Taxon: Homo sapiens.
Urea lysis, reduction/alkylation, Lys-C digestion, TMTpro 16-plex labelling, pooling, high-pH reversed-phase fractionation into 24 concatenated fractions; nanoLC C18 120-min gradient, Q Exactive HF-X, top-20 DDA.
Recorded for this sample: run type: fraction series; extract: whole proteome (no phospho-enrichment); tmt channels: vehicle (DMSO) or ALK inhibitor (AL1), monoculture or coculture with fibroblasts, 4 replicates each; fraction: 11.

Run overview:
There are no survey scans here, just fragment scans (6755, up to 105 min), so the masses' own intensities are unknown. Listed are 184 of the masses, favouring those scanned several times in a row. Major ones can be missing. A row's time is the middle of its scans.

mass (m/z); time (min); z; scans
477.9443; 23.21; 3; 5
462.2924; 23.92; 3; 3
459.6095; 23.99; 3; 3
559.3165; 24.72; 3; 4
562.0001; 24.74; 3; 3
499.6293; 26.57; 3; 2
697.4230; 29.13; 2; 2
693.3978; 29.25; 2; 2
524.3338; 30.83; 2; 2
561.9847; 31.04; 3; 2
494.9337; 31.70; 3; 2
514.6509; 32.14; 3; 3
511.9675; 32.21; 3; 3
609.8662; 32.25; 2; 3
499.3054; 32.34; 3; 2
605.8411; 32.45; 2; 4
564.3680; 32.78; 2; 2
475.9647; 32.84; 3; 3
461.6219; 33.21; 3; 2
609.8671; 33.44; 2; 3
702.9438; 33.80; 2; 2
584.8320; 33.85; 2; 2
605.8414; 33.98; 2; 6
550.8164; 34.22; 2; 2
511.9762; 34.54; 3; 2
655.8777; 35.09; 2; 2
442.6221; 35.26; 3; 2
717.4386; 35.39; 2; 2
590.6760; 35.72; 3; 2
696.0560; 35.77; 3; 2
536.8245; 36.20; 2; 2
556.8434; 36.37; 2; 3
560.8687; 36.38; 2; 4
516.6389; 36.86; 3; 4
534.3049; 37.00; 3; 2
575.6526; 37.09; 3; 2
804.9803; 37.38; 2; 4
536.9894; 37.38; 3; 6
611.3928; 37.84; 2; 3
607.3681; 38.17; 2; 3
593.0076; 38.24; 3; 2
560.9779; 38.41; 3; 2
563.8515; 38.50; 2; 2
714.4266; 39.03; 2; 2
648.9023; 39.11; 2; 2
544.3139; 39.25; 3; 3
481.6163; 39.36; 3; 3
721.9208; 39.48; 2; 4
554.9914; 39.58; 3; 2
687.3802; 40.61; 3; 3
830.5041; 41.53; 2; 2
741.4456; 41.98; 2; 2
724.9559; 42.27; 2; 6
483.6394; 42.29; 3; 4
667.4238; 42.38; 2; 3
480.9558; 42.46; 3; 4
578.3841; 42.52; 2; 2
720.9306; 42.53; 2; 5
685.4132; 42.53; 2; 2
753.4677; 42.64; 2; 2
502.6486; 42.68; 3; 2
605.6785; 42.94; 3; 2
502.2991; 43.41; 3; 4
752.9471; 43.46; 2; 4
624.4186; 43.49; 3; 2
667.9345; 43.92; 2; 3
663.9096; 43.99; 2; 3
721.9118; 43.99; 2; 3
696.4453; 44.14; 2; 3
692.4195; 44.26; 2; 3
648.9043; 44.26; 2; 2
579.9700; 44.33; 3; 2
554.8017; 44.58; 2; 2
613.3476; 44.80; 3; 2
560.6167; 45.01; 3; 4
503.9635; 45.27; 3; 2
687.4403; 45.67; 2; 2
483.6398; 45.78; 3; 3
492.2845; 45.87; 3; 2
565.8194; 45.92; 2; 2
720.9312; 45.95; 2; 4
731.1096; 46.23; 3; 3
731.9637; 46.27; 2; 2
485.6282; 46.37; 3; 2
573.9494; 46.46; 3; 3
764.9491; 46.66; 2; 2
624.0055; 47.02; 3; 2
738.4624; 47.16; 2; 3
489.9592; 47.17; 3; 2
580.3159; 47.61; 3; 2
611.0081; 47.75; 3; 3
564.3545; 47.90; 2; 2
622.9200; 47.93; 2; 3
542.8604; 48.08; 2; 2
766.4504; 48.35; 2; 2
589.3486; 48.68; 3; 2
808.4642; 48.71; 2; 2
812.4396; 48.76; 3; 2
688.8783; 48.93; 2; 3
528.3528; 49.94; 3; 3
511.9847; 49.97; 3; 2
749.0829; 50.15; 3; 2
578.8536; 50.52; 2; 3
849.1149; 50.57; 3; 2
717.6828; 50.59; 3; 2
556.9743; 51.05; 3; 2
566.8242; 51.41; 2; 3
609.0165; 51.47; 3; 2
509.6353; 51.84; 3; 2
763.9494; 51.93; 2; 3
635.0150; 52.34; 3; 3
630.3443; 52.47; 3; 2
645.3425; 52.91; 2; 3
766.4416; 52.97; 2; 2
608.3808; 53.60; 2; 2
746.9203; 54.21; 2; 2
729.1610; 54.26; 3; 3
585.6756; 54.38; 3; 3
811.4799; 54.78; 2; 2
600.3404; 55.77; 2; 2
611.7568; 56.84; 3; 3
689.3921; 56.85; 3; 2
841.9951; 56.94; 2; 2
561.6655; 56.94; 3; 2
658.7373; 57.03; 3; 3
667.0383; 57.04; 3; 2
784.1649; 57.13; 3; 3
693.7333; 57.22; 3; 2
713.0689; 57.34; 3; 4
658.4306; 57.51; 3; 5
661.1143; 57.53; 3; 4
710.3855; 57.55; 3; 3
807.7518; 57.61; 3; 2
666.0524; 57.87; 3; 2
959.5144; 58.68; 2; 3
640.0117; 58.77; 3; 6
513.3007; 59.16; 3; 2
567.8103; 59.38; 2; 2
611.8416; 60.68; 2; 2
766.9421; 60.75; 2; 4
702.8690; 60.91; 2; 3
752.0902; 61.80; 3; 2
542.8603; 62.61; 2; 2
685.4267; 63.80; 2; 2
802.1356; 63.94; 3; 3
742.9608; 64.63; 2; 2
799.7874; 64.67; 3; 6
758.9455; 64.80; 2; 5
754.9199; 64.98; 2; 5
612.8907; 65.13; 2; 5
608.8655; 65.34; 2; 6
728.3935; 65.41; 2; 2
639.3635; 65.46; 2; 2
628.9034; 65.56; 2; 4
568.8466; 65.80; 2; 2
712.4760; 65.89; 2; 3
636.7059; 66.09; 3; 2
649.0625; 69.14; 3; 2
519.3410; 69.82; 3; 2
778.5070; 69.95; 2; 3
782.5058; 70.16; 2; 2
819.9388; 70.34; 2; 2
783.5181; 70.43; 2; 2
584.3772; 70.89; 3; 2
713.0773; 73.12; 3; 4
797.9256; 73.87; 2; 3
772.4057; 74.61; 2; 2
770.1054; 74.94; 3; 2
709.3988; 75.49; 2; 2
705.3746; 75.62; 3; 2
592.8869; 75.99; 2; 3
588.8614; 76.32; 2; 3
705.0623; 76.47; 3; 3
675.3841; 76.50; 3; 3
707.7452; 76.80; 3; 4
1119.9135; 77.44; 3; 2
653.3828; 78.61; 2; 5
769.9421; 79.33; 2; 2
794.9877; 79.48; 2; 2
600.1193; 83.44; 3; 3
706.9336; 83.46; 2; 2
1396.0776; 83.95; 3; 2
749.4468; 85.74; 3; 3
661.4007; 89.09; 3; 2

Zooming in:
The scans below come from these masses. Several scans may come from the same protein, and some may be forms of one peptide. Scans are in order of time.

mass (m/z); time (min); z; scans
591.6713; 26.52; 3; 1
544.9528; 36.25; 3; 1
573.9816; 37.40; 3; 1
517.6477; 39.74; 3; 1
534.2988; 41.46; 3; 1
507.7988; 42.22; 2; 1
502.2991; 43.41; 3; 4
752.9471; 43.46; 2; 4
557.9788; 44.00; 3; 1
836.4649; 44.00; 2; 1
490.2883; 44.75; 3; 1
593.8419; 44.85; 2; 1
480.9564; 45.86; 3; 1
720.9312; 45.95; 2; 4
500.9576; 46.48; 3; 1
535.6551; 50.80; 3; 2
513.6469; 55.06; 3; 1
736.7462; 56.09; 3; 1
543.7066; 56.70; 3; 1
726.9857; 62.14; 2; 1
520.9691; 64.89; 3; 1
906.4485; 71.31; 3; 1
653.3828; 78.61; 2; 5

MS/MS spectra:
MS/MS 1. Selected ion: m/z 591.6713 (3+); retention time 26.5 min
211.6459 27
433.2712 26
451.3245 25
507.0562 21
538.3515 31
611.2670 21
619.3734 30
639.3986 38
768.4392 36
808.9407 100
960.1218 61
Candidate: [TMTpro]-QSVRTEETSK[TMTpro] - 0.99
From: Small ribosomal subunit protein mS31 (MRPS31, Q92665)
Peak identities:
mz,ion
433.2712,b1
451.3245,y1
538.3515,y2
619.3734,b3
639.3986,y3
768.4392,y4

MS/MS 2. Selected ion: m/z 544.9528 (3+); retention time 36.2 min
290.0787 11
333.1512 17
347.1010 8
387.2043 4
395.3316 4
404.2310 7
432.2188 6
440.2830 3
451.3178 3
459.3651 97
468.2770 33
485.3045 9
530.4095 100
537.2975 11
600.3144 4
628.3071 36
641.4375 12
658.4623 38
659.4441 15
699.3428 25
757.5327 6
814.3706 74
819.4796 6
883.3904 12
Candidate: unidentified

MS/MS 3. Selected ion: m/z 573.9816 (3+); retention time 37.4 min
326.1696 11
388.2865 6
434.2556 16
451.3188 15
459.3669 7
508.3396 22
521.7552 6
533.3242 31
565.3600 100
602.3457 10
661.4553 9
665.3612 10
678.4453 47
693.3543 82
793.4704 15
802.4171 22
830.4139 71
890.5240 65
Candidate: [TMTpro]-EVC[Carbamidomethyl]HPDIGGK[TMTpro] - 0.99
From: Anoctamin-6 (ANO6, Q4KMQ2)
Peak identities:
mz,ion
326.1696,internal PDI
434.2556,b1
451.3188,y1
508.3396,y2
521.7552,b6(2+)
533.3242,b2
565.3600,y3
665.3612,a3
678.4453,y4
693.3543,b3
793.4704,y5
802.4171,a4
830.4139,b4
890.5240,y6

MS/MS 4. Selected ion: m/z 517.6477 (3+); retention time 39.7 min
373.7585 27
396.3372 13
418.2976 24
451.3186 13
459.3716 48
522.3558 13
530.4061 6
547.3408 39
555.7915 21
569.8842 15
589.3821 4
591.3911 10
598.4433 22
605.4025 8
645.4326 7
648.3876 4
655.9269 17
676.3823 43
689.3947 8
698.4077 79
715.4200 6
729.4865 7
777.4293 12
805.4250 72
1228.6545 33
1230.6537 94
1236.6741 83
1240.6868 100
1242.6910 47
Candidate: no confident match

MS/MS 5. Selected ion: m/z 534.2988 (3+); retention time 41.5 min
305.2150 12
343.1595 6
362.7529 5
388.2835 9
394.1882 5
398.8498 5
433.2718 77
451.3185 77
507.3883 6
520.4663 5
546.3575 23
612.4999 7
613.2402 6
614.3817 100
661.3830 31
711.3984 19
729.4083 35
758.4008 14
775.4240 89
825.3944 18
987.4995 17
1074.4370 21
Candidate: [TMTpro]-QIDNPDYK[TMTpro] - 0.99
From: Calreticulin (CALR, P27797)
Peak identities:
mz,ion
305.2150,cleaved tag
343.1595,internal IDN
433.2718,b1
451.3185,y1
546.3575,b2
614.3817,y2
661.3830,b3
711.3984,y3-H2O
729.4083,y3
758.4008,b4-NH3
775.4240,b4
987.4995,b6

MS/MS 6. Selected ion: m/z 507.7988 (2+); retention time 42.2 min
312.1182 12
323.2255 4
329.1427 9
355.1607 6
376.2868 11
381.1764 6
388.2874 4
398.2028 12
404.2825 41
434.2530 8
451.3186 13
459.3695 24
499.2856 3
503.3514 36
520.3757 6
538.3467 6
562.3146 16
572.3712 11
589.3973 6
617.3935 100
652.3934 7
Candidate: no confident match

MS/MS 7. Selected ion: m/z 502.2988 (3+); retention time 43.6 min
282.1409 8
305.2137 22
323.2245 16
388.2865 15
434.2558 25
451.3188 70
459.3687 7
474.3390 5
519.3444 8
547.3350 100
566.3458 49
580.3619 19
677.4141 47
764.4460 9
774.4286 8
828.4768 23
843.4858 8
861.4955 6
Candidate: [TMTpro]-ELPPSPEK[TMTpro] - 0.99
From: Microtubule-associated protein 4 (MAP4, P27816)
Peak identities:
mz,ion
305.2137,cleaved tag
434.2558,b1
451.3188,y1
519.3444,a2
547.3350,b2
580.3619,y2
677.4141,y3
764.4460,y4
828.4768,b5
843.4858,y5-H2O
861.4955,y5

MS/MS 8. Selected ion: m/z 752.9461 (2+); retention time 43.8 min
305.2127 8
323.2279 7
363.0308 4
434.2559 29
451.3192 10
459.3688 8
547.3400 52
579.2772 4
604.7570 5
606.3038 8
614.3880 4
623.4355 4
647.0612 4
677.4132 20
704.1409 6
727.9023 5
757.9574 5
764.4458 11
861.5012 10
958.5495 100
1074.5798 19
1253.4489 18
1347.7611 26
The same neutral mass as scan 7, in a different charge state and at about the same time. The peaks in common include scan 7's b1, b2, y1, y3, y4 and y5.
Candidate: [TMTpro]-ELPPSPEK[TMTpro] - 0.99
From: Microtubule-associated protein 4 (MAP4, P27816)
Peak identities:
mz,ion
305.2127,cleaved tag
434.2559,b1
451.3192,y1
547.3400,b2
677.4132,y3
764.4458,y4
861.5012,y5
958.5495,y6

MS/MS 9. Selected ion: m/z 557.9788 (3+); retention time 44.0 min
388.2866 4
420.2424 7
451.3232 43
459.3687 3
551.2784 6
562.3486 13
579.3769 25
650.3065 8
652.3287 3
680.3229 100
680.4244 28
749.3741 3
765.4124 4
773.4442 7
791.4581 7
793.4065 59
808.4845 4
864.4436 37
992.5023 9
Candidate: [TMTpro]-DMEIAQTQK[TMTpro] - 0.99
From: Microtubule-associated protein 4 (MAP4, P27816)
Peak identities:
mz,ion
420.2424,b1
451.3232,y1
551.2784,b2
562.3486,y2-NH3
579.3769,y2
652.3287,a3
680.3229,b3
680.4244,y3
765.4124,a4
791.4581,y4-NH3
793.4065,b4
808.4845,y4
864.4436,b5
992.5023,b6

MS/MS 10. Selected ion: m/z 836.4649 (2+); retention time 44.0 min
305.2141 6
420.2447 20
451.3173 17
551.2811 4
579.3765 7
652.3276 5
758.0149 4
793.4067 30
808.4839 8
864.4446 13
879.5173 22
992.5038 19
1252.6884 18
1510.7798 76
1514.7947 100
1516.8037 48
Same neutral mass as scan 9, in a different charge state and at about the same time. Shared peaks include scan 9's b1, b2, b4, b5, b6, y1, y2 and y4.
Candidate: [TMTpro]-DMEIAQTQK[TMTpro] - 0.99
From: Microtubule-associated protein 4 (MAP4, P27816)
Peak identities:
mz,ion
305.2141,cleaved tag
420.2447,b1
451.3173,y1
551.2811,b2
579.3765,y2
652.3276,a3
793.4067,b4
808.4839,y4
864.4446,b5
879.5173,y5
992.5038,b6
1252.6884,y8

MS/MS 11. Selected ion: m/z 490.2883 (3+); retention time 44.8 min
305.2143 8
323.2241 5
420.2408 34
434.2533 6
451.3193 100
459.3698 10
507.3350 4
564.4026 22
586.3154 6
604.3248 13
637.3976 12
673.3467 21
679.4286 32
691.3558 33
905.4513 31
Candidate: [TMTpro]-DPSSVDIK[TMTpro] - 0.99
From: Tyrosine-protein phosphatase non-receptor type 1 (PTPN1, P18031)
Peak identities:
mz,ion
305.2143,cleaved tag
420.2408,b1
451.3193,y1
564.4026,y2
586.3154,b3-H2O
604.3248,b3
673.3467,b4-H2O
679.4286,y3
691.3558,b4
905.4513,b6

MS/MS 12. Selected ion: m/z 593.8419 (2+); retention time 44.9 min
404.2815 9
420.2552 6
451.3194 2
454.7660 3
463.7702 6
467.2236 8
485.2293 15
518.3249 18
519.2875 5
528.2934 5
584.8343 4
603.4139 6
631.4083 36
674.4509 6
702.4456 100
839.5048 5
Candidate: [TMTpro]-VNLAHSEI - 0.99
From: Transmembrane protein 59 (TMEM59, Q9BXS4)
Peak identities:
mz,ion
404.2815,b1
420.2552,b5(2+)
454.7660,b6-H2O(2+)
463.7702,b6(2+)
467.2236,y4-H2O
485.2293,y4
518.3249,b2
519.2875,b7-H2O(2+)
528.2934,b7(2+)
584.8343,prec-H2O(2+)
603.4139,a3
631.4083,b3
674.4509,a4
702.4456,b4
839.5048,b5

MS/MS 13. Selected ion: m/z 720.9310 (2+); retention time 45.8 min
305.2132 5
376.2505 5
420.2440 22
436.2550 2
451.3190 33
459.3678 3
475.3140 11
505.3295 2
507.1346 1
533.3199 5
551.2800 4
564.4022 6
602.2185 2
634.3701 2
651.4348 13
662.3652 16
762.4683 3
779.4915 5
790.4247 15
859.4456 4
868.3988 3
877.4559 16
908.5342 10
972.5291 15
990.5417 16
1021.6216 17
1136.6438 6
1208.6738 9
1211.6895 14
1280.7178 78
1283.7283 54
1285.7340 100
Candidate: [TMTpro]-DIEQSIK[TMTpro] - 0.99
From: Annexin A4 (ANXA4, P09525)
Peak identities:
mz,ion
305.2132,cleaved tag
420.2440,b1
451.3190,y1
505.3295,a2
533.3199,b2
564.4022,y2
634.3701,a3
651.4348,y3
662.3652,b3
762.4683,y4-NH3
779.4915,y4
790.4247,b4
859.4456,b5-H2O
877.4559,b5
908.5342,y5
972.5291,b6-H2O
990.5417,b6
1021.6216,y6

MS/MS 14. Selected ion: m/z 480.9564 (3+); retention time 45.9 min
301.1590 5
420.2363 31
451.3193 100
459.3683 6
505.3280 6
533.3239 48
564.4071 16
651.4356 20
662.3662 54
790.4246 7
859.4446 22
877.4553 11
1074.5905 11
Same neutral mass as scan 13, in a different charge state and at about the same time. The peaks in common include that scan's b1, b2, b3, b4, b5, y1, y2 and y3.
Candidate: [TMTpro]-DIEQSIK[TMTpro] - 0.99
From: Annexin A4 (ANXA4, P09525)
Peak identities:
mz,ion
420.2363,b1
451.3193,y1
505.3280,a2
533.3239,b2
564.4071,y2
651.4356,y3
662.3662,b3
790.4246,b4
859.4446,b5-H2O
877.4553,b5

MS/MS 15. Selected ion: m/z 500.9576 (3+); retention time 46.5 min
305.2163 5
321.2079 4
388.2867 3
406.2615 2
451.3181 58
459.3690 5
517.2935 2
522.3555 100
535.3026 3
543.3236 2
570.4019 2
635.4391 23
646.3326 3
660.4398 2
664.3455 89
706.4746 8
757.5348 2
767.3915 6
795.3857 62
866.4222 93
Candidate: [TMTpro]-ETEMALAK[TMTpro] - 0.99
From: Microtubule-associated protein 4 (MAP4, P27816)
Peak identities:
mz,ion
406.2615,a1
451.3181,y1
517.2935,b2-H2O
522.3555,y2
535.3026,b2
635.4391,y3
646.3326,b3-H2O
664.3455,b3
706.4746,y4
767.3915,a4
795.3857,b4
866.4222,b5

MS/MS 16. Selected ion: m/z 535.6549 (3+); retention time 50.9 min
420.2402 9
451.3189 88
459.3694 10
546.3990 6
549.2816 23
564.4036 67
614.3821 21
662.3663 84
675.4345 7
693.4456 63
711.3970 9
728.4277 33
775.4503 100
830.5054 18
Candidate: [TMTpro]-DELIHELK[TMTpro] - 0.99
From: Eukaryotic translation initiation factor 5B (EIF5B, O60841)
Peak identities:
mz,ion
420.2402,b1
451.3189,y1
549.2816,b2
564.4036,y2
662.3663,b3
675.4345,y3-H2O
693.4456,y3
775.4503,b4
830.5054,y4

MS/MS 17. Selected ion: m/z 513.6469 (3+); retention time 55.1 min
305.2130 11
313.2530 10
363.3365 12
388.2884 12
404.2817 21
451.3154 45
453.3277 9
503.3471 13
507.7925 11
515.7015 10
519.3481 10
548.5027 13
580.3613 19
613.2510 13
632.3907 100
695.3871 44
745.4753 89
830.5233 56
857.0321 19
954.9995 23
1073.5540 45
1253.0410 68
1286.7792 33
Candidate: [TMTpro]-VVEIVDEK[TMTpro] - 0.99
From: La-related protein 1 (LARP1, Q6PKG0)
Peak identities:
mz,ion
305.2130,cleaved tag
404.2817,b1
451.3154,y1
503.3471,b2
580.3613,y2
632.3907,b3
695.3871,y3
745.4753,b4

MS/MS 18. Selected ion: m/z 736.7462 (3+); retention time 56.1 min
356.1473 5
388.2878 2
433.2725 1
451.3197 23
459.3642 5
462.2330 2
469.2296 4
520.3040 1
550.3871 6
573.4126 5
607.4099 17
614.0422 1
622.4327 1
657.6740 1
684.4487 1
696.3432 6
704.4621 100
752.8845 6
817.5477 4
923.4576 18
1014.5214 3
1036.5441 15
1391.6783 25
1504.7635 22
Candidate: [TMTpro]-RDTMDLPEELPGVK[TMTpro] - 0.99
From: Methylmalonyl-CoA mutase, mitochondrial (MMUT, P22033)
Peak identities:
mz,ion
356.1473,internal PEE
451.3197,y1
462.2330,b5(2+)
469.2296,internal LPEE
550.3871,y2
607.4099,y3
696.3432,b9(2+)
704.4621,y4
752.8845,b10(2+)
817.5477,y5
923.4576,b5
1036.5441,b6
1391.6783,b9
1504.7635,b10

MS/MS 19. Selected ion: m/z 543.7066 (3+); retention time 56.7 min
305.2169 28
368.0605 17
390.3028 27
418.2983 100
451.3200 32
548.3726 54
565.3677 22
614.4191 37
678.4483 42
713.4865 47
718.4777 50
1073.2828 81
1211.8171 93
Candidate: [TMTpro]-LPVVIRVPK[TMTpro] - 0.99
From: Signal peptide peptidase-like 2A (SPPL2A, Q8TCT8)
Peak identities:
mz,ion
305.2169,cleaved tag
390.3028,a1
418.2983,b1
451.3200,y1
548.3726,y2
614.4191,b3
713.4865,b4
1211.8171,y8

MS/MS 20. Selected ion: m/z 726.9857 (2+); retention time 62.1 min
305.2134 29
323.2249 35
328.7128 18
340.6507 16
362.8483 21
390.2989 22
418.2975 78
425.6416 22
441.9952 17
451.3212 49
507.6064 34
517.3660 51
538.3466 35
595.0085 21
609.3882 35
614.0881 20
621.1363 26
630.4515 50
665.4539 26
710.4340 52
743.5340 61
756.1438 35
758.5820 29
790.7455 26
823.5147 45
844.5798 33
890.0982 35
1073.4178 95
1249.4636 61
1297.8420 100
Candidate: [TMTpro]-LVLLTASK[TMTpro] - 0.99
From: FLYWCH family member 2 (FLYWCH2, Q96CP2)
Peak identities:
mz,ion
305.2134,cleaved tag
390.2989,a1
418.2975,b1
451.3212,y1
517.3660,b2
538.3466,y2
609.3882,y3
630.4515,b3
710.4340,y4
743.5340,b4
823.5147,y5
844.5798,b5

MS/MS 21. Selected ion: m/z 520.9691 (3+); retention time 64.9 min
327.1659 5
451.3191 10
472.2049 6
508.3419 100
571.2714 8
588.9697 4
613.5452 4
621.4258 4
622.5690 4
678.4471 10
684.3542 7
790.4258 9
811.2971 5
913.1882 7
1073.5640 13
Candidate: NIEDVIAQGIGK[TMTpro] - 0.99
From: Large ribosomal subunit protein P2 (RPLP2, P05387)
Peak identities:
mz,ion
451.3191,y1
472.2049,b4
508.3419,y2
571.2714,b5
621.4258,y3
678.4471,y4
684.3542,b6

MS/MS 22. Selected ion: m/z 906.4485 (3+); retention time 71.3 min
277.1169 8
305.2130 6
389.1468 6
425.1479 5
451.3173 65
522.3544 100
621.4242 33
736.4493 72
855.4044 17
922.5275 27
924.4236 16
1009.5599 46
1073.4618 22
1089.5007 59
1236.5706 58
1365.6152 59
Candidate: [TMTpro]-EEYESFFEGQSASWDVAK[TMTpro] - 0.99
From: Receptor-type tyrosine-protein phosphatase kappa (PTPRK, Q15262)
Peak identities:
mz,ion
277.1169,internal FE
305.2130,cleaved tag
389.1468,internal SWD
451.3173,y1
522.3544,y2
621.4242,y3
736.4493,y4
855.4044,b4
922.5275,y5
924.4236,b5-H2O
1009.5599,y6
1089.5007,b6
1236.5706,b7
1365.6152,b8

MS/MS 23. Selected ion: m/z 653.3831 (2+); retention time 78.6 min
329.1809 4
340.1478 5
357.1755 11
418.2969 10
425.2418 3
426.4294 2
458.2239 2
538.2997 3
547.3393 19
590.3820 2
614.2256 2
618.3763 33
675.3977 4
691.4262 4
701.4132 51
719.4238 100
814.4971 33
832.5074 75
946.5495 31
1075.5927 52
Candidate: [TMTpro]-LEATINELV - 0.99
From: Thioredoxin (TXN, P10599)
Peak identities:
mz,ion
329.1809,internal TIN
357.1755,internal INE
418.2969,b1
458.2239,internal TINE
547.3393,b2
590.3820,a3
618.3763,b3
691.4262,a4
701.4132,b4-H2O
719.4238,b4
814.4971,b5-H2O
832.5074,b5
946.5495,b6
1075.5927,b7

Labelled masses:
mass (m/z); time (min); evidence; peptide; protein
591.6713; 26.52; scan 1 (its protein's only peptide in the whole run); [TMTpro]-QSVRTEETSK[TMTpro]; MRPS31 (rests on one peptide)
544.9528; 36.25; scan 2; unknown; -
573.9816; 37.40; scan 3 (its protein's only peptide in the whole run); [TMTpro]-EVC[Carbamidomethyl]HPDIGGK[TMTpro]; ANO6 (rests on one peptide)
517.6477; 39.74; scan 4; unknown; -
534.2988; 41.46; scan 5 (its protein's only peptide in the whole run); [TMTpro]-QIDNPDYK[TMTpro]; CALR (rests on one peptide)
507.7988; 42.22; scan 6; unknown; -
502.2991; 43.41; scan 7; [TMTpro]-ELPPSPEK[TMTpro]; MAP4
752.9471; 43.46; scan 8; [TMTpro]-ELPPSPEK[TMTpro]; MAP4
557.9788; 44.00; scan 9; [TMTpro]-DMEIAQTQK[TMTpro]; MAP4
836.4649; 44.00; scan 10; [TMTpro]-DMEIAQTQK[TMTpro]; MAP4
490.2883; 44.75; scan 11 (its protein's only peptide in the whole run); [TMTpro]-DPSSVDIK[TMTpro]; PTPN1 (rests on one peptide)
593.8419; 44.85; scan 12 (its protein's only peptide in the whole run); [TMTpro]-VNLAHSEI; TMEM59 (rests on one peptide)
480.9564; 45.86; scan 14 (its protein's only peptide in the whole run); [TMTpro]-DIEQSIK[TMTpro]; ANXA4 (rests on one peptide)
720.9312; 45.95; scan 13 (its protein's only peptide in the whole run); [TMTpro]-DIEQSIK[TMTpro]; ANXA4 (rests on one peptide)
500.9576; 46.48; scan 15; [TMTpro]-ETEMALAK[TMTpro]; MAP4
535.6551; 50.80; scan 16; [TMTpro]-DELIHELK[TMTpro]; EIF5B
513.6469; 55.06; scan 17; [TMTpro]-VVEIVDEK[TMTpro]; LARP1
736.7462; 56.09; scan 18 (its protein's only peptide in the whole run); [TMTpro]-RDTMDLPEELPGVK[TMTpro]; MMUT (rests on one peptide)
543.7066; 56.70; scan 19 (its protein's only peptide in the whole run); [TMTpro]-LPVVIRVPK[TMTpro]; SPPL2A (rests on one peptide)
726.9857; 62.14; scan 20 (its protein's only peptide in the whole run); [TMTpro]-LVLLTASK[TMTpro]; FLYWCH2 (rests on one peptide)
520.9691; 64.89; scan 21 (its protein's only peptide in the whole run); NIEDVIAQGIGK[TMTpro]; RPLP2 (rests on one peptide)
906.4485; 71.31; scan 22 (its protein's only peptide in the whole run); [TMTpro]-EEYESFFEGQSASWDVAK[TMTpro]; PTPRK (rests on one peptide)
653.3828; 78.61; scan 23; [TMTpro]-LEATINELV; TXN

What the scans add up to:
- Scans 7, 8, 9, 10 and 15: 3 peptides of Microtubule-associated protein 4 (MAP4, P27816). These scans cover residues 255-262, 591-599 and 692-699 of its 1152 residues.